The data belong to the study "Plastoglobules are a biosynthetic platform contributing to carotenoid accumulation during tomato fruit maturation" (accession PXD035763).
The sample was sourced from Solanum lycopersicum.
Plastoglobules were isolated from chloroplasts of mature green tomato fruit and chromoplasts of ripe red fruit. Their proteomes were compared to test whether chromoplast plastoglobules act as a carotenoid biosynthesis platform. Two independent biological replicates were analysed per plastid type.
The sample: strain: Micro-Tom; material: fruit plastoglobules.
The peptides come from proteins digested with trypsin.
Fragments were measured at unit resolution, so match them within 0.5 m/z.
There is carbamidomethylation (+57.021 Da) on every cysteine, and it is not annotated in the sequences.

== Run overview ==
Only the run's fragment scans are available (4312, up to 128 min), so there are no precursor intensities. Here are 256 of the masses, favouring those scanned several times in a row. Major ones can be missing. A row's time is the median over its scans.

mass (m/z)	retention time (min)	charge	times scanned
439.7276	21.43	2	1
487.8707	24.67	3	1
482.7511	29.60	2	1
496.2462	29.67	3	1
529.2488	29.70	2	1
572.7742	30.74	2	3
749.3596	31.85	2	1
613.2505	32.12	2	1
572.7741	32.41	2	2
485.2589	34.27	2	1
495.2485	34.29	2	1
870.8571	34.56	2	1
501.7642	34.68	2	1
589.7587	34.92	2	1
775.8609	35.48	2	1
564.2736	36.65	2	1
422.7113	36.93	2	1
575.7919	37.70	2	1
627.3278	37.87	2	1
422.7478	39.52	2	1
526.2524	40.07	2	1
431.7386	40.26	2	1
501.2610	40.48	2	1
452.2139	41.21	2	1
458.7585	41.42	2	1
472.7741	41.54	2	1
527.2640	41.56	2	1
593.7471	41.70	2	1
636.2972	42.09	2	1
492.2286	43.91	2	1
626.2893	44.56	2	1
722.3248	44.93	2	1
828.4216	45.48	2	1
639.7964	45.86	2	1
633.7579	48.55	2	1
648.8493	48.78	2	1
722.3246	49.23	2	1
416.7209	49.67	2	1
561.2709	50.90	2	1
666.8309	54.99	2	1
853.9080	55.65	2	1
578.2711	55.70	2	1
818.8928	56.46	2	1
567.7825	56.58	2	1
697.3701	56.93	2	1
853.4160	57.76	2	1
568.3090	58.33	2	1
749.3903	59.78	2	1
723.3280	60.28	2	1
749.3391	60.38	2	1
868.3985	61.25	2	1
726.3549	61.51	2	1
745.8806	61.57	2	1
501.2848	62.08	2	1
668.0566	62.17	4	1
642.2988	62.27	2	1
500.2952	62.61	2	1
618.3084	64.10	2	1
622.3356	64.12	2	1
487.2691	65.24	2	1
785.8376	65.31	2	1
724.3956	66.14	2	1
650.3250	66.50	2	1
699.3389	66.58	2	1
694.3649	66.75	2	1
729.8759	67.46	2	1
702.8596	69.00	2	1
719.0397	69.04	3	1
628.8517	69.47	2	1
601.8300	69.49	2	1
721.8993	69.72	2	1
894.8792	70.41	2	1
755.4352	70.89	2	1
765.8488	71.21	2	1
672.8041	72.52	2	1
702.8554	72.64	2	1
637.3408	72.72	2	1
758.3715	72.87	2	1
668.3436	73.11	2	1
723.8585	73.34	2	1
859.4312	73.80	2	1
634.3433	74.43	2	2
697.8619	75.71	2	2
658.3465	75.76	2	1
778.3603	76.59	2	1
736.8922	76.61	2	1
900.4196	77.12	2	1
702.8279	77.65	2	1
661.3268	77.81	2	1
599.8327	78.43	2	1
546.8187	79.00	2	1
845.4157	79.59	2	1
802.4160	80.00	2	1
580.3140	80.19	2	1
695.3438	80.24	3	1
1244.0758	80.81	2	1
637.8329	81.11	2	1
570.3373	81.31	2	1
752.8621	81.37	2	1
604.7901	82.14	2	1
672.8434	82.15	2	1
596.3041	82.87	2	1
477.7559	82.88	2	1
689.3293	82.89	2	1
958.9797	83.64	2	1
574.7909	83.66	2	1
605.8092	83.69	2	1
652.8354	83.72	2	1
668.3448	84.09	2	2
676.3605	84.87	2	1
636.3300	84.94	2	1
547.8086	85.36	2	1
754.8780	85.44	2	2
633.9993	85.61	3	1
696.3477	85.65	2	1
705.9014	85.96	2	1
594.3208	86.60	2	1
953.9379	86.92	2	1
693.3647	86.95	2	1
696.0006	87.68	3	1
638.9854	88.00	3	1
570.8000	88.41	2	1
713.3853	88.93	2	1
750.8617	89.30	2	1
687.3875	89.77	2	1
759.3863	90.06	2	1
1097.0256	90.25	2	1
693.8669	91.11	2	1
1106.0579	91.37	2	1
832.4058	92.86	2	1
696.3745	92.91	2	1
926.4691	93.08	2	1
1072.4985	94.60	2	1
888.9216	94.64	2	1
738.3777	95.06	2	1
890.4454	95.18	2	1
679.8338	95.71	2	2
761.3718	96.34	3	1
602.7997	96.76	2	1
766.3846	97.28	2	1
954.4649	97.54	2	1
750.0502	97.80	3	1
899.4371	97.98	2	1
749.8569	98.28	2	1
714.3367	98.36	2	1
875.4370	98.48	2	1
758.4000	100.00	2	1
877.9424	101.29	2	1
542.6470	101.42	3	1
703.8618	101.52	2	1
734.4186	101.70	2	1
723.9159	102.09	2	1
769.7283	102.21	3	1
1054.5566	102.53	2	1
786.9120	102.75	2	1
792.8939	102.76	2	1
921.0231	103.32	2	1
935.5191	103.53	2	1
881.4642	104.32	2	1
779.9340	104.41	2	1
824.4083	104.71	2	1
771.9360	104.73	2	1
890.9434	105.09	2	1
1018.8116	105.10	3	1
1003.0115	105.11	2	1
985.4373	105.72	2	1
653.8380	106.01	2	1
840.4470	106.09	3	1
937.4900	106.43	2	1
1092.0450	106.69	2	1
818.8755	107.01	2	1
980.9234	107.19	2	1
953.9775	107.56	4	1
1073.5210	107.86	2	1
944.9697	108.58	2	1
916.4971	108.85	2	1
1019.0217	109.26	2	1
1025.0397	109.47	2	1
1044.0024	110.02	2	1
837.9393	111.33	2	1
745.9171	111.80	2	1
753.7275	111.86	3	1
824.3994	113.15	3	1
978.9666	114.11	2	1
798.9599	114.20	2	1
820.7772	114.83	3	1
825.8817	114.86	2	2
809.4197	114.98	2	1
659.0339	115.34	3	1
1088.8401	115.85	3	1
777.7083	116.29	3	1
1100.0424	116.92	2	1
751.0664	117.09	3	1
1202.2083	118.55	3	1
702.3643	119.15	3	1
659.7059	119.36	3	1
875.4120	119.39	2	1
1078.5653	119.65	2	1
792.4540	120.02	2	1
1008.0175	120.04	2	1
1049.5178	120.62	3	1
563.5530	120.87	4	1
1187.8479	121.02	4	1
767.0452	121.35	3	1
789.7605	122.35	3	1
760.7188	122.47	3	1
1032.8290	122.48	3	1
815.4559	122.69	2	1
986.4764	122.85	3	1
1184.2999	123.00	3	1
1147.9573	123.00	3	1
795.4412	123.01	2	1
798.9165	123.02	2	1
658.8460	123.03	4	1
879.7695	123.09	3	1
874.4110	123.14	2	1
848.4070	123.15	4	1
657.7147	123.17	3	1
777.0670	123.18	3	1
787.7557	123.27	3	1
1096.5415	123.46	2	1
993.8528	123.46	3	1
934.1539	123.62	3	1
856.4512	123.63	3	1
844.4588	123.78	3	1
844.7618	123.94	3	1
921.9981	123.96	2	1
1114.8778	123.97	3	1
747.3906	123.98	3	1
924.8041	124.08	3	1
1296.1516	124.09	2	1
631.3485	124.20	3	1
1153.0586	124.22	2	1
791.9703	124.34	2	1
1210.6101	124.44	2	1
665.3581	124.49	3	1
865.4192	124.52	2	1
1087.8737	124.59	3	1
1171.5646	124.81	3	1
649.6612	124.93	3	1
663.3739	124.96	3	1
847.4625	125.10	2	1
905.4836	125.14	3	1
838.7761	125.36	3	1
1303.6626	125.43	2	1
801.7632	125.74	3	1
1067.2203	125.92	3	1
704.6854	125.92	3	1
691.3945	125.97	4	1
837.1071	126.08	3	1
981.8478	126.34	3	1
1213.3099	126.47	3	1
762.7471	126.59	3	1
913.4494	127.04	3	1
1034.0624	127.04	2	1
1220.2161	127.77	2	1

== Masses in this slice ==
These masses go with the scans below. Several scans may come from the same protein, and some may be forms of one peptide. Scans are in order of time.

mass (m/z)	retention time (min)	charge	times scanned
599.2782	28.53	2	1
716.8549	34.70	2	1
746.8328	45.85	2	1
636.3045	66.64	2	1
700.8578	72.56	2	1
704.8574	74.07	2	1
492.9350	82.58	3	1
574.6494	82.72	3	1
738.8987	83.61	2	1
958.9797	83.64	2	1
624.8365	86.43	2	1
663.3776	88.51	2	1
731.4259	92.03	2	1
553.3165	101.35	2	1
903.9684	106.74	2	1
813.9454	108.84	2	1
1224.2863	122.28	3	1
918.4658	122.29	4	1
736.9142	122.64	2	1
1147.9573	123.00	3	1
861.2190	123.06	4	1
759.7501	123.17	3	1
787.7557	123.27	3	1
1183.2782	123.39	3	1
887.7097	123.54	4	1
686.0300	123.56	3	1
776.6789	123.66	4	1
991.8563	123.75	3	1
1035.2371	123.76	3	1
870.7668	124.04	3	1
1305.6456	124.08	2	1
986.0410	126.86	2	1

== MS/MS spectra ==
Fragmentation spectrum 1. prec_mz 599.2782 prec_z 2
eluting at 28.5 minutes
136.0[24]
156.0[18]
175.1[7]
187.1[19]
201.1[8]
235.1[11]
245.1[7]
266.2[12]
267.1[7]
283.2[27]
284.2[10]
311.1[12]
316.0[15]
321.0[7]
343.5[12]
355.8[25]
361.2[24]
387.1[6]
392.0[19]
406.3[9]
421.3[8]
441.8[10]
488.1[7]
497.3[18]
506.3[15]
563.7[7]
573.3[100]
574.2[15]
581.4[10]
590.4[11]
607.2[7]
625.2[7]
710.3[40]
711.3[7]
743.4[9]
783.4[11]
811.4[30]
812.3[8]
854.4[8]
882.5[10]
Candidate: ADEATHPDSVR, probability 99%
Marked peaks: 573.3 [y5] | 710.3 [y6] | 811.4 [y7] | 355.8 [y6(2+)] | 361.2 [y3] | 187.1 [b2] | 316.0 [b3] | 506.3 [y9(2+)] | 574.2 [y5 13C] | 590.4 [p-18(2+)] | 441.8 [y8(2+)] | 882.5 [y8] | 406.3 [y7(2+)] | 812.3 [y7 13C] | 607.2 [b6-18] | 625.2 [b6] | 175.1 [y1] | 488.1 [b5] | 711.3 [y6 13C] | 563.7 [y10(2+)] | 387.1 [b4]

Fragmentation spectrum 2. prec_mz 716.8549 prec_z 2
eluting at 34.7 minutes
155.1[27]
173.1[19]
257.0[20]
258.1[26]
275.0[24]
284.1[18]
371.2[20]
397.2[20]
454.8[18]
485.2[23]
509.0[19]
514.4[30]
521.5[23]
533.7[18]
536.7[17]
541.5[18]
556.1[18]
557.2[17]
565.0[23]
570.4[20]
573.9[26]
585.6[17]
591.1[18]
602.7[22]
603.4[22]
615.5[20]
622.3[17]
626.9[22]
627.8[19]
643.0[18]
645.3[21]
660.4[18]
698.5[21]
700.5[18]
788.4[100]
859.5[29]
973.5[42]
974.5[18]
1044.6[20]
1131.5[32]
Candidate: ATESANAAGGGSAIQK, probability 99%
Marked peaks: 788.4 [y9] | 973.5 [y11] | 1131.5 [y13] | 859.5 [y10] | 155.1 [b2-18] | 258.1 [y2-17] | 645.3 [b7] | 371.2 [b4-18] | 1044.6 [y12] | 173.1 [b2] | 284.1 [b3-18] | 660.4 [y7]

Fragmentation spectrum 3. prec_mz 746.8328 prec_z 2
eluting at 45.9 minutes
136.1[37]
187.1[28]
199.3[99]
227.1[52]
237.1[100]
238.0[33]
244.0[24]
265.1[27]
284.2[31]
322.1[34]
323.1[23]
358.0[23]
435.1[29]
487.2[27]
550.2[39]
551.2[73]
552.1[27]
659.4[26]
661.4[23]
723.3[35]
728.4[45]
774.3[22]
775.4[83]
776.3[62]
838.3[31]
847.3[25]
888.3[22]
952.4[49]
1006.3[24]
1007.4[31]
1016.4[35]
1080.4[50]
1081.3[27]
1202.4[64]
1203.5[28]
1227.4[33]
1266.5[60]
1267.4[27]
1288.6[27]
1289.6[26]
Candidate: LLGEGANDGDGAM[+15.9949]EK, probability 99%
Marked peaks: 199.3 [a2] | 551.2 [y5] | 1266.5 [y13] | 227.1 [b2] | 1080.4 [y11] | 952.4 [y9] | 723.3 [y7] | 838.3 [y8] | 284.2 [b3] | 1267.4 [y13 13C] | 552.1 [y5 13C] | 1081.3 [y11 13C] | 1006.3 [y10-17]

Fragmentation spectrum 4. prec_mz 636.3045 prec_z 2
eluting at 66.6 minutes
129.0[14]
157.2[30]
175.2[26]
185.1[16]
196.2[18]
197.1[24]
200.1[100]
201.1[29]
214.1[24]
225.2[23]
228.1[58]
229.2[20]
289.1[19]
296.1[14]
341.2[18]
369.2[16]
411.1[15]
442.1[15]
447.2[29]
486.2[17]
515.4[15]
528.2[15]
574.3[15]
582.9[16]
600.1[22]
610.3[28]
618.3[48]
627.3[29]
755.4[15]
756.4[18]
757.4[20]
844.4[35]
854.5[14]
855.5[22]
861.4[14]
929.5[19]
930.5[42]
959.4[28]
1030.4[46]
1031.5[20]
Candidate: QLADSFYGTNR, probability 99%
Marked peaks: 1030.4 [y9] | 844.4 [y7] | 157.2 [y1-18] | 447.2 [y4] | 627.3 [p-18(2+)] | 959.4 [y8] | 610.3 [y5] | 175.2 [y1] | 214.1 [a2] | 225.2 [b2-17] | 757.4 [y6] | 1031.5 [y9 13C] | 289.1 [y2] | 411.1 [b4-17] | 515.4 [b5] | 296.1 [b3-17]

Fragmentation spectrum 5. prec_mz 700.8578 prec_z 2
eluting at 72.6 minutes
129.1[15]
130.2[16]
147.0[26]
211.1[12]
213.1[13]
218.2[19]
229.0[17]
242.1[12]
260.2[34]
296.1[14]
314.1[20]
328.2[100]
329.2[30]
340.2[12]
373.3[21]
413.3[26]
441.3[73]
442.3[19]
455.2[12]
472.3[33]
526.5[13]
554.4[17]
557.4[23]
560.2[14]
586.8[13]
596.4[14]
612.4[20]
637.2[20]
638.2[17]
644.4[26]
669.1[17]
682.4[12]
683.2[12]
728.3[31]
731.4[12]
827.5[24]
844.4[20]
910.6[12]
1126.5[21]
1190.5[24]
Candidate: LPSEM[+15.9949]VGNPLEAK, probability 99%
Marked peaks: 728.3 [y7] | 644.4 [y12(2+)] | 147.0 [y1] | 1190.5 [y11] | 827.5 [y8] | 557.4 [y5] | 844.4 [b8] | 218.2 [y2] | 129.1 [y1-18] | 586.8 [y11-18(2+)] | 211.1 [b2]

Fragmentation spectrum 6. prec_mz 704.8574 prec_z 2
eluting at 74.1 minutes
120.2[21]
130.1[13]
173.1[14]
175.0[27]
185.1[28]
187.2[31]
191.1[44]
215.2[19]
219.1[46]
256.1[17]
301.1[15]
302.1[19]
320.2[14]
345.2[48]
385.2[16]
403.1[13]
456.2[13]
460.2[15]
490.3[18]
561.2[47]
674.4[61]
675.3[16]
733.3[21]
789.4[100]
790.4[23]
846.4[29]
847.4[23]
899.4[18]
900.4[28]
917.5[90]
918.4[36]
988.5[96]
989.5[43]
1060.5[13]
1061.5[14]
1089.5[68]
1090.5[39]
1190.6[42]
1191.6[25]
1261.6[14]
Candidate: FATTAQDITDVAR, probability 99%
Marked peaks: 789.4 [y7] | 988.5 [y9] | 917.5 [y8] | 1089.5 [y10] | 674.4 [y6] | 345.2 [y3] | 561.2 [y5] | 219.1 [b2] | 191.1 [a2] | 989.5 [y9 13C] | 1190.6 [y11] | 1090.5 [y10 13C] | 918.4 [y8 13C] | 900.4 [y8-17] | 175.0 [y1] | 1191.6 [y11 13C] | 790.4 [y7 13C] | 302.1 [b3-18] | 899.4 [y8-18] | 675.3 [y6 13C] | 460.2 [y4] | 320.2 [b3] | 1261.6 [y12] | 403.1 [b4-18]

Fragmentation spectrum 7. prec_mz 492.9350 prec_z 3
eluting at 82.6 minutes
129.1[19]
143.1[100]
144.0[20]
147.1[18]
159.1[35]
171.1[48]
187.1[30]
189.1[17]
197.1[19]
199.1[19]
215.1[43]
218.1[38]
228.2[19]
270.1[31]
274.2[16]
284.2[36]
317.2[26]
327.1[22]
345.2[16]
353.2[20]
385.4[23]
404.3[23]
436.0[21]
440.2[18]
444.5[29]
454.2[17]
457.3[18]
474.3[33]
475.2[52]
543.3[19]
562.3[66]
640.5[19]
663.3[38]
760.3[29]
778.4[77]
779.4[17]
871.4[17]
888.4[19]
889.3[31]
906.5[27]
Candidate: GLITSVQDTASSVAK, probability 98%
Marked peaks: 143.1 [a2] | 778.4 [y8] | 562.3 [y6] | 171.1 [b2] | 663.3 [y7] | 218.1 [y2] | 284.2 [b3] | 159.1 [y3(2+)] | 906.5 [y9] | 317.2 [y3] | 404.3 [y4] | 888.4 [y9-18] | 129.1 [y1-18] | 147.1 [y1] | 779.4 [y8 13C] | 454.2 [b5-18 or y9(2+)]

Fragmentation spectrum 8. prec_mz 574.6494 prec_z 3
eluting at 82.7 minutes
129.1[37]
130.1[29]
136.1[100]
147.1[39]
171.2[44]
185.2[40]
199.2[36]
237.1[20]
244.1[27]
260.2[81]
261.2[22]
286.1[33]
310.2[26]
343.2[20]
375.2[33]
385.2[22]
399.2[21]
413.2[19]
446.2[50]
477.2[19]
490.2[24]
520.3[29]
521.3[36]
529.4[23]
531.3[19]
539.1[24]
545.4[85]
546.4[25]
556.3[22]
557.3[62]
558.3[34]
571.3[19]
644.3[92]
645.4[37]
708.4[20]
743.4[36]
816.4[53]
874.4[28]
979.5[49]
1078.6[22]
Candidate: VLDKDSTGYVVVADLK, probability 99%
Marked peaks: 136.1 [Y immonium] | 644.3 [y6] | 545.4 [y5] | 260.2 [y2] | 816.4 [b8] | 446.2 [y4] | 979.5 [b9] | 185.2 [a2] | 147.1 [y1] | 129.1 [y1-18] | 645.4 [y6 13C] | 743.4 [y7] | 286.1 [b5(2+)] | 375.2 [y3] | 310.2 [b3-18] | 546.4 [y5 13C] | 490.2 [b9(2+)] | 1078.6 [b10] | 571.3 [b5]

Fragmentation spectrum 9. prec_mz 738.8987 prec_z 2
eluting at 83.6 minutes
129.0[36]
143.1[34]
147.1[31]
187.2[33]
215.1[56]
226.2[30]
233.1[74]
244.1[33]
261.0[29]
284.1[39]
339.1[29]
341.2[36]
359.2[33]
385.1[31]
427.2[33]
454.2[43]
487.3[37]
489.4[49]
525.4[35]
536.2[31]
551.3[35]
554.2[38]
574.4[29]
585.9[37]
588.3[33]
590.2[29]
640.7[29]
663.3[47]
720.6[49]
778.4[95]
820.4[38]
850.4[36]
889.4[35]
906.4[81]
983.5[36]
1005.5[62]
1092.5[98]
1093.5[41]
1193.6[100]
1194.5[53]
The same neutral mass as scan 7, at another charge. Shared peaks include that scan's b3, y1, y7, y8 and y9.
Candidate: GLITSVQDTASSVAK, probability 99%
Marked peaks: 1193.6 [y12] | 1092.5 [y11] | 778.4 [y8] | 906.4 [y9] | 1005.5 [y10] | 1194.5 [y12 13C] | 663.3 [y7] | 454.2 [b5-18 or y9(2+)] | 1093.5 [y11 13C] | 284.1 [b3] | 129.0 [y1-18] | 143.1 [a2] | 147.1 [y1] | 385.1 [b4]

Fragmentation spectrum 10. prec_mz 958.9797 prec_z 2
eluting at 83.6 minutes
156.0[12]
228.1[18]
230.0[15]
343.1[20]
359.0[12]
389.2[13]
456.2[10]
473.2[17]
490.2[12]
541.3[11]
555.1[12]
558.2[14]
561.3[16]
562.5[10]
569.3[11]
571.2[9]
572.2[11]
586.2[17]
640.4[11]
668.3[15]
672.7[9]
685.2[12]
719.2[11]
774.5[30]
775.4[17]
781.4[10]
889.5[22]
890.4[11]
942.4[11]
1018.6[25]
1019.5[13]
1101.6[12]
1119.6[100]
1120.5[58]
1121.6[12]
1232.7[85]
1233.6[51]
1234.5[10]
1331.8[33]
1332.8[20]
Candidate: INDNEVITEDNVATTLR, probability 99%
Marked peaks: 1119.6 [y10] | 1232.7 [y11] | 1120.5 [y10 13C] | 1233.6 [y11 13C] | 1331.8 [y12] | 774.5 [y7] | 1018.6 [y9] | 889.5 [y8] | 343.1 [b3] | 1332.8 [y12 13C] | 228.1 [b2] | 586.2 [b5] | 775.4 [y7 13C] | 473.2 [y4-17] | 561.3 [y5] | 668.3 [b6-17] | 558.2 [a5] | 1019.5 [y9 13C] | 389.2 [y3] | 490.2 [y4] | 1101.6 [y10-18] | 685.2 [b6] | 890.4 [y8 13C] | 569.3 [b5-17] | 781.4 [b7-17]

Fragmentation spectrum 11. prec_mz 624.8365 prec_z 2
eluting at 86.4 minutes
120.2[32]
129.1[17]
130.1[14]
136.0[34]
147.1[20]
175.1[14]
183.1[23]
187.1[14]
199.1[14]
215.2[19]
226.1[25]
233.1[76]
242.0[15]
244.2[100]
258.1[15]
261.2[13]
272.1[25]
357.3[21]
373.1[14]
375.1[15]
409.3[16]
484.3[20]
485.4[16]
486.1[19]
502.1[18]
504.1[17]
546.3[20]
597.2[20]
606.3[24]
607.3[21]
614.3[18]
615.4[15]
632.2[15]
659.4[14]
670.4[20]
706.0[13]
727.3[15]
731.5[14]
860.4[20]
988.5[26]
Candidate: FLQECTLIPK, probability 98%
Marked peaks: 244.2 [y2] | 233.1 [a2] | 988.5 [y8] | 226.1 [y2-18] | 357.3 [y3] | 147.1 [y1] | 860.4 [y7] | 129.1 [y1-18] | 731.5 [y6] | 261.2 [b2]

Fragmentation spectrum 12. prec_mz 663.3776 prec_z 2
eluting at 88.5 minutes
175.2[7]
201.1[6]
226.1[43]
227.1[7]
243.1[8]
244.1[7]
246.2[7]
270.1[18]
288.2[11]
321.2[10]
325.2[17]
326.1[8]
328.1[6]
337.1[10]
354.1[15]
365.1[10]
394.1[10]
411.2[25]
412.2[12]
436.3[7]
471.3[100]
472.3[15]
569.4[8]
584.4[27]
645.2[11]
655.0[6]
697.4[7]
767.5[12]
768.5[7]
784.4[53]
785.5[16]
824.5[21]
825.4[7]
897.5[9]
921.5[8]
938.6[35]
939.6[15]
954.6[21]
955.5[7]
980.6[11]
Candidate: ENQGISILPQVK, probability 99%
Marked peaks: 471.3 [y4] | 784.4 [y7] | 226.1 [b2-18] | 584.4 [y5] | 411.2 [b4-18] | 954.6 [y9] | 785.5 [y7 13C] | 472.3 [y4 13C] | 354.1 [b3-18] | 767.5 [y7-17] | 897.5 [y8] | 768.5 [y7-17 13C] | 246.2 [y2] | 697.4 [y6] | 244.1 [b2] | 955.5 [y9 13C]

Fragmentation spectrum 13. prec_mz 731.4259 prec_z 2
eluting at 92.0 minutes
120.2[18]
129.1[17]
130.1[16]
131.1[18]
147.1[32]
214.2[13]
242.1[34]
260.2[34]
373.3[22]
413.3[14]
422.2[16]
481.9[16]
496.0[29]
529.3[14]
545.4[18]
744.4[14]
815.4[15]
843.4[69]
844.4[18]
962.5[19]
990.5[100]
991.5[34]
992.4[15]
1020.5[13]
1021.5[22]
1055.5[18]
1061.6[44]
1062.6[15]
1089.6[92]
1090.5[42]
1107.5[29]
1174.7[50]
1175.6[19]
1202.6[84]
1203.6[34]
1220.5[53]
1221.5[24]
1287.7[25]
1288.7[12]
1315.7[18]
Candidate: ISRGDAGSVFVLIK, probability 99%
Marked peaks: 990.5 [b10] | 1089.6 [b11] | 1202.6 [b12] | 843.4 [b9] | 1090.5 [b11 13C] | 1203.6 [b12 13C] | 991.5 [b10 13C] | 242.1 [y2-18] | 260.2 [y2] | 147.1 [y1] | 496.0 [b10(2+)] | 1287.7 [a13] | 373.3 [y3] | 962.5 [a10] | 1315.7 [b13] | 545.4 [b11(2+)] | 120.2 [F immonium] | 844.4 [b9 13C] | 129.1 [y1-18] | 422.2 [b9(2+)] | 815.4 [a9] | 529.3 [b5] | 744.4 [b8]

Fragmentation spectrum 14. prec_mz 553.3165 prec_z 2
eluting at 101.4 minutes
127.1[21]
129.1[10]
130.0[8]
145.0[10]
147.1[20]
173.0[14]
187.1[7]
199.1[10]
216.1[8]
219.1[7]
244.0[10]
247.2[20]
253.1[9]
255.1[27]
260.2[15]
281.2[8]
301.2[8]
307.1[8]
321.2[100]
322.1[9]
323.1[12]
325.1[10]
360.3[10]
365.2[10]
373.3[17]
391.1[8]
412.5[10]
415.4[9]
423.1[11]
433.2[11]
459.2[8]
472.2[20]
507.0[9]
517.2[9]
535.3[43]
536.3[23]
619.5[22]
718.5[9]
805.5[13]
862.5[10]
Against scan 13, the neutral mass is about 356.22 Da lighter. The peaks in common include scan 13's y1, y2 and y3. Shifted by that mass: that scan's b5 to 173.0 (b2 here).
Candidate: GDAGSVFVLIK, probability 99%
Marked peaks: 619.5 [y5] | 147.1 [y1] | 472.2 [y4] | 373.3 [y3] | 260.2 [y2] | 173.0 [b2] | 805.5 [y7] | 862.5 [y8] | 129.1 [y1-18] | 145.0 [a2] | 244.0 [b3] | 718.5 [y6] | 301.2 [b4] | 459.2 [a6] | 216.1 [a3]

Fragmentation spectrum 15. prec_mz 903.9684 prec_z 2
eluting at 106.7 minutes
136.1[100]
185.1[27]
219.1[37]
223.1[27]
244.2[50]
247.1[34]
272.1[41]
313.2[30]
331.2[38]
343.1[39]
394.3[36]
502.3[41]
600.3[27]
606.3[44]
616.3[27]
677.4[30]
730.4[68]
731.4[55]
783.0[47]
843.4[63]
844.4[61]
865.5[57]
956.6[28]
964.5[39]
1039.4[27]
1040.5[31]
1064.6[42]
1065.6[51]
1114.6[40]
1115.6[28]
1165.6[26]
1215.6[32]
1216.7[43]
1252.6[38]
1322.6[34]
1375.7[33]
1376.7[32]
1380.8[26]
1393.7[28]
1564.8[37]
Candidate: SALAAAEQTVSTAGSAIMK, probability 99%
Marked peaks: 843.4 [b9] | 865.5 [y9] | 1065.6 [y11] | 244.2 [a3] | 606.3 [y6] | 272.1 [b3] | 964.5 [y10] | 343.1 [b4] | 1322.6 [y13] | 677.4 [y7] | 1393.7 [y14]

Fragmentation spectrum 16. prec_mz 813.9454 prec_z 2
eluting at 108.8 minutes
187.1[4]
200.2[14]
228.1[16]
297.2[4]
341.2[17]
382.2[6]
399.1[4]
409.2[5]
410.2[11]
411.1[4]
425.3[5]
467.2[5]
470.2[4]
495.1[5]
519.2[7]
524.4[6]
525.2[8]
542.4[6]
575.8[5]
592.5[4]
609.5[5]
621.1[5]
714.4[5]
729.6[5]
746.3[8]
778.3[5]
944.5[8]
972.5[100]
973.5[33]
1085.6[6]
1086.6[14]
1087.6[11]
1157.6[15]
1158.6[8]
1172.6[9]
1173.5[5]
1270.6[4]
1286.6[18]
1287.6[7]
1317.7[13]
Candidate: NLLNSIPENIGSLSR, probability 99%
Marked peaks: 972.5 [y9] | 973.5 [y9 13C] | 1286.6 [y12] | 341.2 [b3] | 228.1 [b2] | 200.2 [a2] | 1172.6 [y11] | 525.2 [b5-17] | 746.3 [y7] | 519.2 [y5] | 1287.6 [y12 13C] | 542.4 [b5] | 524.4 [b5-18] | 1085.6 [y10] | 729.6 [y7-17] | 1173.5 [y11 13C]

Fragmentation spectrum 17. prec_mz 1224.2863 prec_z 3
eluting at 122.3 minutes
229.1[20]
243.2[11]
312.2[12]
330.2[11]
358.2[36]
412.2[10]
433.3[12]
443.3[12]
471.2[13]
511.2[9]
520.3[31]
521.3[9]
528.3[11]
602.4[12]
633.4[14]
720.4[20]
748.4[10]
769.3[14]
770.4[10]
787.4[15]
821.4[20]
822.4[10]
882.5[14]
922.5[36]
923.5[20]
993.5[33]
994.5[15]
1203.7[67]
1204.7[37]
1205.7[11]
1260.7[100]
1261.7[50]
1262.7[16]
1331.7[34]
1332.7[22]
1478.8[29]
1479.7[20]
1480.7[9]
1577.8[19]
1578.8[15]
Candidate: VEEISQTIDSESFTVQNSVVFAGPLATTSISTNAK, probability 99%
Marked peaks: 1260.7 [y13] | 1203.7 [y12] | 1261.7 [y13 13C] | 1204.7 [y12 13C] | 922.5 [y9] | 358.2 [b3] | 1331.7 [y14] | 993.5 [y10] | 520.3 [y5] | 1478.8 [y15] | 1332.7 [y14 13C] | 821.4 [y8] | 229.1 [b2] | 923.5 [y9 13C] | 720.4 [y7] | 1479.7 [y15 13C] | 1577.8 [y16] | 1578.8 [y16 13C] | 787.4 [b7] | 994.5 [y10 13C] | 882.5 [y18(2+) or b8-18] | 769.3 [b7-18] | 633.4 [y6] | 471.2 [b4] | 602.4 [y12(2+)] | 433.3 [y4] | 443.3 [a4] | 330.2 [a3] | 822.4 [y8 13C] | 521.3 [y5 13C]

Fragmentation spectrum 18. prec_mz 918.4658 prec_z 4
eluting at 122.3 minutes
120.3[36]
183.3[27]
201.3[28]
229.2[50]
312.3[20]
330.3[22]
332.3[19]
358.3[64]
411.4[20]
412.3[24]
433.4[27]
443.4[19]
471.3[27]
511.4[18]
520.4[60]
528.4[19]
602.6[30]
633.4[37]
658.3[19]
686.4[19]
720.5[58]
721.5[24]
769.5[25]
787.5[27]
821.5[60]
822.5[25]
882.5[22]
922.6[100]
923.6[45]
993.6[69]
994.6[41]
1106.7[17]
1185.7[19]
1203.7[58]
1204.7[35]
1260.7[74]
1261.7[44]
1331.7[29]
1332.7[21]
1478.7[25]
The same neutral mass as scan 17, at another charge and at about the same time. Recurring here: scan 17's y8, y9, y10, y12, y12(2+), y13, y14 and y15.
Candidate: VEEISQTIDSESFTVQNSVVFAGPLATTSISTNAK, probability 99%
Marked peaks: 922.6 [y9] | 1260.7 [y13] | 993.6 [y10] | 358.3 [b3] | 821.5 [y8] | 520.4 [y5] | 1203.7 [y12] | 720.5 [y7] | 229.2 [b2] | 923.6 [y9 13C] | 1261.7 [y13 13C] | 994.6 [y10 13C] | 633.4 [y6] | 120.3 [F immonium] | 1204.7 [y12 13C] | 602.6 [y12(2+)] | 1331.7 [y14] | 201.3 [a2 or y2-17] | 433.4 [y4] | 471.3 [b4] | 787.5 [b7] | 1478.7 [y15] | 769.5 [b7-18] | 822.5 [y8 13C] | 721.5 [y7 13C] | 882.5 [y18(2+) or b8-18] | 330.3 [a3] | 1332.7 [y14 13C] | 411.4 [y8(2+)] | 443.4 [a4] | 686.4 [b6] | 1185.7 [y12-18] | 332.3 [y3] | 658.3 [a6] | 1106.7 [y11]

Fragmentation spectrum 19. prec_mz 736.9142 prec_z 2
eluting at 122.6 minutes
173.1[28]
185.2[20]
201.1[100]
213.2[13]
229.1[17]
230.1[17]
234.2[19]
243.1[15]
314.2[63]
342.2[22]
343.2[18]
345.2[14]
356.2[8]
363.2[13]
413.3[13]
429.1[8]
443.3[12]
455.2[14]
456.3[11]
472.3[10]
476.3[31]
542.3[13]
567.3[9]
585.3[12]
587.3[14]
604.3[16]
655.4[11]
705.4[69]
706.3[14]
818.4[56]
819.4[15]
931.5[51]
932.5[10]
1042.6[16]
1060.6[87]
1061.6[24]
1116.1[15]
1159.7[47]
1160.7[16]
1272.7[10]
Candidate: AEIVELITQLESK, probability 99%
Marked peaks: 201.1 [b2] | 1060.6 [y9] | 705.4 [y6] | 314.2 [b3] | 818.4 [y7] | 931.5 [y8] | 1159.7 [y10] | 476.3 [y4] | 173.1 [a2] | 1061.6 [y9 13C] | 234.2 [y2] | 604.3 [y5] | 1042.6 [y9-18] | 1160.7 [y10 13C] | 819.4 [y7 13C] | 587.3 [y5-17] | 345.2 [y3-18] | 706.3 [y6 13C] | 542.3 [b5] | 413.3 [b4] | 363.2 [y3] | 655.4 [b6] | 932.5 [y8 13C] | 1272.7 [y11]

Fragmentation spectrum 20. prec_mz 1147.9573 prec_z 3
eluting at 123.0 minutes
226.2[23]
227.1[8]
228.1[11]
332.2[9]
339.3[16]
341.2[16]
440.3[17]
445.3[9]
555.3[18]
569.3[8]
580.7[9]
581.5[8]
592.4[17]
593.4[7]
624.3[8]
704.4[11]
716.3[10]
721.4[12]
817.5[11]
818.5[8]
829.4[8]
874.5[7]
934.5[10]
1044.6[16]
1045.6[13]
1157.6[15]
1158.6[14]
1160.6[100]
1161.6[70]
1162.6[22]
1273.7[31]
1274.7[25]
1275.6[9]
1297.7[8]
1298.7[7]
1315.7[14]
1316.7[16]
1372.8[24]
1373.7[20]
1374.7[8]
Candidate: VQIKFEEGIIGTPQLTDSIVLPENVEFLGQK, probability 90%
Marked peaks: 1160.6 [y10] | 1161.6 [y10 13C] | 1273.7 [y11] | 1274.7 [y11 13C] | 1372.8 [y12] | 1373.7 [y12 13C] | 592.4 [y5] | 1044.6 [b9] | 341.2 [b3] | 1157.6 [b10] | 1315.7 [b12] | 721.4 [y6] | 704.4 [y6-17] | 228.1 [b2] | 934.5 [y8] | 332.2 [y3] | 445.3 [y4] | 1297.7 [b12-18] | 593.4 [y5 13C] | 874.5 [b7]

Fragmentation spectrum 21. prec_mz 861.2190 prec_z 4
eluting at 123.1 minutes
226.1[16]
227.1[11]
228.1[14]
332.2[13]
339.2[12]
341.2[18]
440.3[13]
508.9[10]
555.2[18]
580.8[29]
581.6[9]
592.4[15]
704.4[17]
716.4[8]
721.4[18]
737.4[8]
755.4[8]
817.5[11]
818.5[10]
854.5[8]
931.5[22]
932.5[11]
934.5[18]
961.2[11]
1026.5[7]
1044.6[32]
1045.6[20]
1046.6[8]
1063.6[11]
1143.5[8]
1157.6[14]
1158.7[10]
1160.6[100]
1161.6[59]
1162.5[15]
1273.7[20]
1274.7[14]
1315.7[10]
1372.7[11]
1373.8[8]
The same neutral mass as scan 20, in a different charge state and at about the same time. Shared peaks include that scan's b12, y3, y5, y6, y8, y10, y11 and y12.
Candidate: VQIKFEEGIIGTPQLTDSIVLPENVEFLGQK, probability 90%
Marked peaks: 1160.6 [y10] | 1161.6 [y10 13C] | 1044.6 [b9] | 580.8 [y10(2+)] | 931.5 [b8] | 1273.7 [y11] | 721.4 [y6] | 341.2 [b3] | 934.5 [y8] | 704.4 [y6-17] | 592.4 [y5] | 1157.6 [b10] | 228.1 [b2] | 1274.7 [y11 13C] | 332.2 [y3] | 932.5 [b8 13C] | 1063.6 [y9] | 1372.7 [y12] | 1315.7 [b12] | 1158.7 [b10 13C] | 1143.5 [y10-17 or y21(2+)] | 1373.8 [y12 13C]

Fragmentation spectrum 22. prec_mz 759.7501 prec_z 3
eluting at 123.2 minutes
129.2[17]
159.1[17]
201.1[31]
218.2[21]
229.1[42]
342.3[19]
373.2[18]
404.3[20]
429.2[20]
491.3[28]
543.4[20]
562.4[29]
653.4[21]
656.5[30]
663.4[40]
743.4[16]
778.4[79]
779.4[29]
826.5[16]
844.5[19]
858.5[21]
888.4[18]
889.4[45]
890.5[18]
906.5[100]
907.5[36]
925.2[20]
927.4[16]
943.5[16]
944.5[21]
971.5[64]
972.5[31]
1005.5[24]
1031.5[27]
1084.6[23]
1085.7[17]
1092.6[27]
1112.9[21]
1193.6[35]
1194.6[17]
Relative to scan 7, this peptide measures about 800.45 Da heavier. Shared peaks include that scan's y2, y3(2+), y4, y6, y7, y8 and y9. Moved by the same mass: scan 7's b2 to 971.5 (b9 here), b3 to 1084.6 (b10 here).
Candidate: IDLSPFKGLITSVQDTASSVAK, probability 99%
Marked peaks: 906.5 [y9] | 778.4 [y8] | 971.5 [b9] | 889.4 [y9-17] | 229.1 [b2] | 663.4 [y7] | 907.5 [y9 13C] | 1193.6 [y12] | 972.5 [b9 13C] | 201.1 [a2] | 779.4 [y8 13C] | 562.4 [y6] | 491.3 [y5] | 1092.6 [y11] | 1005.5 [y10] | 1084.6 [b10] | 858.5 [b8 or b16(2+)] | 218.2 [y2] | 429.2 [b4] | 925.2 [y18(2+)] | 404.3 [y4] | 342.3 [b3] | 890.5 [y9-17 13C] | 888.4 [y9-18] | 129.2 [y1-18] | 1085.7 [b10 13C] | 1194.6 [y12 13C] | 159.1 [y3(2+)] | 943.5 [a9]

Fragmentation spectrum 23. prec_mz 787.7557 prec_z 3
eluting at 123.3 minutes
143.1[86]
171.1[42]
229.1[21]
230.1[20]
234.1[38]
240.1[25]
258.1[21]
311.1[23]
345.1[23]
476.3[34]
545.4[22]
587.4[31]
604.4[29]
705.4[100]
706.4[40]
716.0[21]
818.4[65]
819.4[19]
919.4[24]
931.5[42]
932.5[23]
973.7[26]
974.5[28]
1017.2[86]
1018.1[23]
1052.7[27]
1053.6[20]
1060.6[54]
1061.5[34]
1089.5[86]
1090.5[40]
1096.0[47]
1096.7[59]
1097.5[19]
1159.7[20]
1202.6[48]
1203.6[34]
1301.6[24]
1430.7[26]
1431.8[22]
Compared with scan 19, the neutral mass is about 888.43 Da heavier. Shared peaks include scan 19's y2, y4, y5, y6, y7, y8, y9 and y10. Moved by the same mass: scan 19's b2 to 1089.5 (b11 here), b3 to 1202.6 (b12 here), b4 to 1301.6 (b13 here), b5 to 1430.7 (b14 here).
Candidate: GLSASSETRAEIVELITQLESK, probability 99%
Marked peaks: 705.4 [y6] | 1089.5 [b11] | 143.1 [a2] | 1017.2 [y18(2+)] | 818.4 [y7] | 1060.6 [y9] | 1202.6 [b12] | 1096.0 [y20(2+)] | 931.5 [y8] | 171.1 [b2] | 706.4 [y6 13C] | 1090.5 [b11 13C] | 234.1 [y2] | 476.3 [y4] | 1061.5 [y9 13C] | 1203.6 [b12 13C] | 604.4 [y5] | 1052.7 [y19(2+)] | 973.7 [y17(2+)] | 1430.7 [b14] | 240.1 [b3-18] | 1301.6 [b13] | 345.1 [y3-18] | 311.1 [b4-18] | 1431.8 [b14 13C] | 545.4 [b11(2+)] | 716.0 [b14(2+)] | 258.1 [b3] | 1159.7 [y10] | 819.4 [y7 13C]

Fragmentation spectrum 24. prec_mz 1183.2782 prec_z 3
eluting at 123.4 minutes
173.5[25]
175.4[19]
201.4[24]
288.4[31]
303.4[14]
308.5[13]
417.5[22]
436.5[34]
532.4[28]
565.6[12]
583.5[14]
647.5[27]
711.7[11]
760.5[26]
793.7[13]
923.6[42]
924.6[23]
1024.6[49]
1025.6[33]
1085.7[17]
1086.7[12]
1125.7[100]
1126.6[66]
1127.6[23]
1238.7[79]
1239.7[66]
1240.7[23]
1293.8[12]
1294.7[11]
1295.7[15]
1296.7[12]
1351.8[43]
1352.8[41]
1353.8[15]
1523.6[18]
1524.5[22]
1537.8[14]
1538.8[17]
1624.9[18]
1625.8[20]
Candidate: SISSQPPIKFPISNNNAQSWLLTTYLDDELR, probability 99%
Marked peaks: 1125.7 [y9] | 1238.7 [y10] | 1126.6 [y9 13C] | 1239.7 [y10 13C] | 1024.6 [y8] | 1351.8 [y11] | 923.6 [y7] | 1352.8 [y11 13C] | 1025.6 [y8 13C] | 288.4 [y2 or b3] | 532.4 [y4] | 647.5 [y5] | 760.5 [y6] | 173.5 [a2] | 201.4 [b2] | 924.6 [y7 13C] | 417.5 [y3] | 1625.8 [y13 13C] | 175.4 [y1] | 1624.9 [y13] | 1523.6 [y26(2+)] | 1085.7 [b10] | 1295.7 [b12] | 1537.8 [y12] | 793.7 [b8-17] | 1296.7 [b12 13C] | 1086.7 [b10 13C]

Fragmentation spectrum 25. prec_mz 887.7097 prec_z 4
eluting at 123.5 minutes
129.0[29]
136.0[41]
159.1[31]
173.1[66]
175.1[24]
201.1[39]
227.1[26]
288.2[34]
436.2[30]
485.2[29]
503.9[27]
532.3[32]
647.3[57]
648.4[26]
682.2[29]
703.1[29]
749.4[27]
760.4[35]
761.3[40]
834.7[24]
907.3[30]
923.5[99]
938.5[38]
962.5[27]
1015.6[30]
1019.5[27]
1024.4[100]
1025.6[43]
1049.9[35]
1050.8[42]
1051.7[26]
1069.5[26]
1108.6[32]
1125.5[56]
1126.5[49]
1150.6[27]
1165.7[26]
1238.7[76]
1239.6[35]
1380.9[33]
The same neutral mass as scan 24, at another charge and at about the same time. Recurring here: that scan's y1, y4, y5, y6, y7, y8, y9 and y10.
Candidate: SISSQPPIKFPISNNNAQSWLLTTYLDDELR, probability 99%
Marked peaks: 1024.4 [y8] | 923.5 [y7] | 1238.7 [y10] | 173.1 [a2] | 647.3 [y5] | 1125.5 [y9] | 1126.5 [y9 13C] | 1025.6 [y8 13C] | 136.0 [Y immonium] | 201.1 [b2] | 938.5 [b9] | 760.4 [y6] | 1239.6 [y10 13C] | 288.2 [y2] | 532.3 [y4] | 159.1 [W immonium] | 485.2 [b5-18] | 962.5 [b18(2+)] | 749.4 [b14(2+)] | 1165.7 [b11-17] | 175.1 [y1]

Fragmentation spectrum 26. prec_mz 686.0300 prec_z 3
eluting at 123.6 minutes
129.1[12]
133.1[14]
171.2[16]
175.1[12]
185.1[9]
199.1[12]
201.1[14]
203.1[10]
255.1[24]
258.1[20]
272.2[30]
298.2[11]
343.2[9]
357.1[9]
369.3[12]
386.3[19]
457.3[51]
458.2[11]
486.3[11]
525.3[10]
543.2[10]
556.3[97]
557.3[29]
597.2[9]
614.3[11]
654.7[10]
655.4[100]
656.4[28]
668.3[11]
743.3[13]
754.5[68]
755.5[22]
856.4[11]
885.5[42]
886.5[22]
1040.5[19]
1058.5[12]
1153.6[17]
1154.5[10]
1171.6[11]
Candidate: AGELTAAELDSLMVVVANPR, probability 99%
Marked peaks: 655.4 [y6] | 556.3 [y5] | 754.5 [y7] | 457.3 [y4] | 885.5 [y8] | 272.2 [y2] | 557.3 [y5 13C] | 656.4 [y6 13C] | 255.1 [y2-17] | 755.5 [y7 13C] | 886.5 [y8 13C] | 258.1 [b3] | 1040.5 [b11-18] | 386.3 [y3] | 1153.6 [b12-18] | 743.3 [b8] | 1058.5 [b11] | 129.1 [b2] | 175.1 [y1] | 486.3 [b10(2+)] | 856.4 [b9] | 1171.6 [b12] | 458.2 [y4 13C] | 614.3 [b7] | 1154.5 [b12-18 13C] | 525.3 [b6-18] | 543.2 [b6] | 343.2 [a4]

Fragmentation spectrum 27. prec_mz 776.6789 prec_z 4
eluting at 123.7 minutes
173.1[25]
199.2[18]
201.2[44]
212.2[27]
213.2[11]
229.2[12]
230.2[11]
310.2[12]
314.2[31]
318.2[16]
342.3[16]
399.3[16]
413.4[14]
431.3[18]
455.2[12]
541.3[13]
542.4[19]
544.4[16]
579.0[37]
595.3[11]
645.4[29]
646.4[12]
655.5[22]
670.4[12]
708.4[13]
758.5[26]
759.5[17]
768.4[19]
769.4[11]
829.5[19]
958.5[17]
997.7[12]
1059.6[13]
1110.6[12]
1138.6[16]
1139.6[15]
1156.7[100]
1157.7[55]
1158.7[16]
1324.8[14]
Relative to scan 19, the neutral mass is about 1630.87 Da heavier. Shared peaks include scan 19's b2, b3, b5 and b6.
Candidate: AEIVELITQLESKNPNPAPTEALTLLNGK, probability 99%
Marked peaks: 1156.7 [y11] | 1157.7 [y11 13C] | 201.2 [b2] | 579.0 [y11(2+)] | 314.2 [b3] | 645.4 [y6] | 758.5 [y7] | 173.1 [a2] | 655.5 [b6] | 768.4 [b7 or y15(2+)] | 829.5 [y8] | 542.4 [b5] | 431.3 [y4] | 958.5 [y9] | 318.2 [y3] | 544.4 [y5] | 1324.8 [y13] | 413.4 [b4 or y4-18] | 1059.6 [y10] | 997.7 [y19(2+) or b9] | 646.4 [y6 13C] | 1110.6 [b10]

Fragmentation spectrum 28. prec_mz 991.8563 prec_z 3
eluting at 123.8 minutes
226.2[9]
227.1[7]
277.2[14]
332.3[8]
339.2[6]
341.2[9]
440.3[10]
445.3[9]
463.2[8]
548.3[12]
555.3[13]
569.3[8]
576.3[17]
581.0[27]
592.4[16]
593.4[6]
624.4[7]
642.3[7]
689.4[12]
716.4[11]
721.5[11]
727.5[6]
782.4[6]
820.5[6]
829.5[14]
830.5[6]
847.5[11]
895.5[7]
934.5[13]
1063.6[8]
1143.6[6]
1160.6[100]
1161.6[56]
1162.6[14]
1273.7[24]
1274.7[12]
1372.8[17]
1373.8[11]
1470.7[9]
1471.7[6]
Against scan 21, this peptide measures about 468.30 Da lighter. Recurring here: that scan's y5, y6, y8, y9, y10, y10(2+), y11 and y12. Shifted by that mass: that scan's b8 to 463.2 (b4 here), b9 to 576.3 (b5 here), b10 to 689.4 (b6 here), b12 to 847.5 (b8 here).
Candidate: FEEGIIGTPQLTDSIVLPENVEFLGQK, probability 99%
Marked peaks: 1160.6 [y10] | 1161.6 [y10 13C] | 581.0 [y10(2+)] | 1273.7 [y11] | 576.3 [b5] | 1372.8 [y12] | 592.4 [y5] | 829.5 [b8-18] | 277.2 [b2] | 934.5 [y8] | 548.3 [a5] | 689.4 [b6] | 1274.7 [y11 13C] | 721.5 [y6] | 1373.8 [y12 13C] | 847.5 [b8] | 445.3 [y4] | 1470.7 [b14-18] | 463.2 [b4] | 332.3 [y3] | 1063.6 [y9] | 895.5 [y16(2+)] | 820.5 [y7] | 830.5 [b8-18 13C] | 593.4 [y5 13C]

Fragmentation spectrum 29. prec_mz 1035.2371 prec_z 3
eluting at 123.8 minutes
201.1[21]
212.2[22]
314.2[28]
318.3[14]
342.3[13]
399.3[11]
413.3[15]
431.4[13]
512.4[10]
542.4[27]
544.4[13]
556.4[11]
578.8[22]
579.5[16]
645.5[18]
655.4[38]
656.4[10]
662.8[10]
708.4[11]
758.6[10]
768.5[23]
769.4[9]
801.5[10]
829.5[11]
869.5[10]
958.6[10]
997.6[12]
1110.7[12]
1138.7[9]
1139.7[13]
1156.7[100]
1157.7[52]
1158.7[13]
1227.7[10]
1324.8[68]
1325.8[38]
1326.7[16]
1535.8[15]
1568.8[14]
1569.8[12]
The same neutral mass as scan 27, at another charge and at about the same time. Shared peaks include scan 27's y5, y6, y7, y8, y9, y11, y11(2+) and y13.
Candidate: AEIVELITQLESKNPNPAPTEALTLLNGK, probability 99%
Marked peaks: 1156.7 [y11] | 1324.8 [y13] | 1157.7 [y11 13C] | 1325.8 [y13 13C] | 655.4 [b6] | 314.2 [b3] | 542.4 [b5] | 768.5 [b7 or y15(2+)] | 578.8 [y11(2+)] | 201.1 [b2] | 645.5 [y6] | 413.3 [b4] | 1535.8 [y15] | 318.3 [y3] | 1568.8 [b14] | 544.4 [y5] | 431.4 [y4] | 1139.7 [y11-17] | 1110.7 [b10] | 1569.8 [b14 13C] | 997.6 [b9 or y19(2+)] | 829.5 [y8] | 656.4 [b6 13C] | 869.5 [b8] | 958.6 [y9] | 758.6 [y7] | 1227.7 [y12]

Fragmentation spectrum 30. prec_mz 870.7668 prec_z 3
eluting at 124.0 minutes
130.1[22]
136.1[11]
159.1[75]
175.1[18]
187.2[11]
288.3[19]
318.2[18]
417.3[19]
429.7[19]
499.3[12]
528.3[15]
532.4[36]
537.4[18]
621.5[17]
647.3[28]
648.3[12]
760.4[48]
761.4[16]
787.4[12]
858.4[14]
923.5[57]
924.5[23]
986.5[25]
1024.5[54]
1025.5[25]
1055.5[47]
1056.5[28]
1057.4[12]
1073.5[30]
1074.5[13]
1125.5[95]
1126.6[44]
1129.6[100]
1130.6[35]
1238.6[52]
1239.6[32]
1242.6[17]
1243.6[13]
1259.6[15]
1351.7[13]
Against scan 25, the neutral mass is about 937.53 Da lighter. Recurring here: scan 25's y2, y4, y5, y6, y7, y8, y9 and y10.
Candidate: FPISNNNAQSWLLTTYLDDELR, probability 99%
Marked peaks: 1125.5 [y9] | 159.1 [W immonium] | 923.5 [y7] | 1024.5 [y8] | 1238.6 [y10] | 760.4 [y6] | 1055.5 [b10-18] | 1126.6 [y9 13C] | 532.4 [y4] | 1239.6 [y10 13C] | 1073.5 [b10] | 647.3 [y5] | 986.5 [b9] | 1025.5 [y8 13C] | 924.5 [y7 13C] | 417.3 [y3] | 288.3 [y2] | 429.7 [b8(2+)] | 537.4 [b10(2+)] | 175.1 [y1] | 1242.6 [b11-17] | 621.5 [b11-18(2+)] | 761.4 [y6 13C] | 1259.6 [b11] | 858.4 [b8] | 1074.5 [b10 13C] | 1243.6 [b11-17 13C] | 1351.7 [y11] | 787.4 [b7] | 648.3 [y5 13C] | 136.1 [Y immonium]

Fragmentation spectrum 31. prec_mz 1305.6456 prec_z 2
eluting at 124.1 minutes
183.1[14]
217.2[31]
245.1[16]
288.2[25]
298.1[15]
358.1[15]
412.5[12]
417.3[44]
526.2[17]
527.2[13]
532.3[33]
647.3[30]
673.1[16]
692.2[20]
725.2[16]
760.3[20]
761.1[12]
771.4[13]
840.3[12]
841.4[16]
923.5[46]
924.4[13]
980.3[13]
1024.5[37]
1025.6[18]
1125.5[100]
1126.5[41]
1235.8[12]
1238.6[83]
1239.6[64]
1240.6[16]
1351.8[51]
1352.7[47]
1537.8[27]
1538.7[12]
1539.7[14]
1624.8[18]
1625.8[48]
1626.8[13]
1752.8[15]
The same neutral mass as scan 30, at another charge and at about the same time. Recurring here: scan 30's y4, y5, y6, y7, y8, y9, y10 and y11.
Candidate: FPISNNNAQSWLLTTYLDDELR, probability 99%
Marked peaks: 1125.5 [y9] | 1238.6 [y10] | 1239.6 [y10 13C] | 1351.8 [y11] | 1352.7 [y11 13C] | 923.5 [y7] | 417.3 [y3] | 1126.5 [y9 13C] | 1024.5 [y8] | 532.3 [y4] | 217.2 [a2] | 647.3 [y5] | 1537.8 [y12] | 288.2 [y2] | 760.3 [y6] | 1025.6 [y8 13C] | 1624.8 [y13] | 841.4 [b8-17] | 245.1 [b2] | 673.1 [b6] | 1752.8 [y14] | 358.1 [b3] | 924.4 [y7 13C] | 1538.7 [y12 13C] | 761.1 [y6 13C] | 840.3 [b8-18]

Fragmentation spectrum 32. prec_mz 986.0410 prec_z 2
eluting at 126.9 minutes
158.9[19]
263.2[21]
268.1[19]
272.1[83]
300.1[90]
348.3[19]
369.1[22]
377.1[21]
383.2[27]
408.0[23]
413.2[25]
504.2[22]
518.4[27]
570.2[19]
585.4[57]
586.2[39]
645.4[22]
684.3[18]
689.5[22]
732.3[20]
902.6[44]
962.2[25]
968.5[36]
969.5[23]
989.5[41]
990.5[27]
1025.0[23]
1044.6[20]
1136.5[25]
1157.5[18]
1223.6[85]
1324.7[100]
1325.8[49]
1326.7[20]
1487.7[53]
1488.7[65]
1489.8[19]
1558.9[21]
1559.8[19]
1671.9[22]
Candidate: WILAYTSFSGLFPLLSR, probability 99%
Marked peaks: 1324.7 [y12] | 300.1 [b2] | 1223.6 [y11] | 272.1 [a2] | 585.4 [y5] | 1487.7 [y13] | 1325.8 [y12 13C] | 902.6 [y8] | 989.5 [y9] | 990.5 [y9 13C] | 413.2 [b3] | 1136.5 [y10] | 1671.9 [y15] | 1558.9 [y14] | 732.3 [y6] | 1559.8 [y14 13C]

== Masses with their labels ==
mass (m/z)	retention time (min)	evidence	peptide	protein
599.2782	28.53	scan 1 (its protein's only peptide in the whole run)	ADEATHPDSVR	RT-TIP (A0A3Q7HUU2) (rests on one peptide)
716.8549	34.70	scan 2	ATESANAAGGGSAIQK	RRM domain-containing protein (A0A3Q7FQ90)
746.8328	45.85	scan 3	LLGEGANDGDGAM[+15.9949]EK	CAS1
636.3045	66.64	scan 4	QLADSFYGTNR	ChrC
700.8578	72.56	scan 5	LPSEM[+15.9949]VGNPLEAK	CAS1
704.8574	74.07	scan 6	FATTAQDITDVAR	shikimate dehydrogenase (NADP(+)) (O65917)
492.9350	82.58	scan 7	GLITSVQDTASSVAK	ChrC
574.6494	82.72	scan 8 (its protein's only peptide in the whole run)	VLDKDSTGYVVVADLK	EF-hand domain-containing protein (A0A3Q7FKS8) (rests on one peptide)
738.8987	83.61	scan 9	GLITSVQDTASSVAK	ChrC
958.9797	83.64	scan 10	INDNEVITEDNVATTLR	CAS1
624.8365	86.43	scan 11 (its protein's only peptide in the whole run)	FLQECTLIPK	Transmembrane protein 53 (A0A3Q7F7H7) (rests on one peptide)
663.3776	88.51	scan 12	ENQGISILPQVK	CAS1
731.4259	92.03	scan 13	ISRGDAGSVFVLIK	ChrC
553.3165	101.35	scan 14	GDAGSVFVLIK	ChrC
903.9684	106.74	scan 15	SALAAAEQTVSTAGSAIMK	RRM domain-containing protein (A0A3Q7FQ90)
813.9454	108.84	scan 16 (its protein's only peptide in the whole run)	NLLNSIPENIGSLSR	Plant intracellular Ras-group-related LRR protein 6 (A0A3Q7IAF8) (rests on one peptide)
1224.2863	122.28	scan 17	VEEISQTIDSESFTVQNSVVFAGPLATTSISTNAK	ChrC
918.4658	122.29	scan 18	VEEISQTIDSESFTVQNSVVFAGPLATTSISTNAK	ChrC
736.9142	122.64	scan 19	AEIVELITQLESK	ChrC
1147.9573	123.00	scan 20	VQIKFEEGIIGTPQLTDSIVLPENVEFLGQK	ChrC
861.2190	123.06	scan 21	VQIKFEEGIIGTPQLTDSIVLPENVEFLGQK	ChrC
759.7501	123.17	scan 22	IDLSPFKGLITSVQDTASSVAK	ChrC
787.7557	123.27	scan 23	GLSASSETRAEIVELITQLESK	ChrC
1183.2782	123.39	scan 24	SISSQPPIKFPISNNNAQSWLLTTYLDDELR	ChrC
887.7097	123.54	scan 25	SISSQPPIKFPISNNNAQSWLLTTYLDDELR	ChrC
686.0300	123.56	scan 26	AGELTAAELDSLMVVVANPR	40S ribosomal protein S18 (A0A3Q7H2N5)
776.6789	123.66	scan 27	AEIVELITQLESKNPNPAPTEALTLLNGK	ChrC
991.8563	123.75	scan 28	FEEGIIGTPQLTDSIVLPENVEFLGQK	ChrC
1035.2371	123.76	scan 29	AEIVELITQLESKNPNPAPTEALTLLNGK	ChrC
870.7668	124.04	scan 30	FPISNNNAQSWLLTTYLDDELR	ChrC
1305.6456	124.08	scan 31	FPISNNNAQSWLLTTYLDDELR	ChrC
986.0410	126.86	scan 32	WILAYTSFSGLFPLLSR	ChrC

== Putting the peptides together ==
- Scans 2 and 15: 2 peptides of RRM domain-containing protein (A0A3Q7FQ90). These scans cover residues 100-115 and 194-212 of its 287 residues.
- Scans 3, 5, 10 and 12: 4 peptides of Terpene cyclase/mutase family member (CAS1, B1PLH3). These scans cover residues 70-98, 186-200 and 498-510 of its 757 residues.
- Scans 4, 7, 9, 13, 14, 17, 18, 19, 20, 21, 22, 23, 24, 25, 27, 28, 29, 30, 31 and 32: 14 peptides of Plastid lipid associated protein CHRC (ChrC, Q0ZPA3). These scans cover residues 105-170, 178-212 and 221-318 of its 326 residues.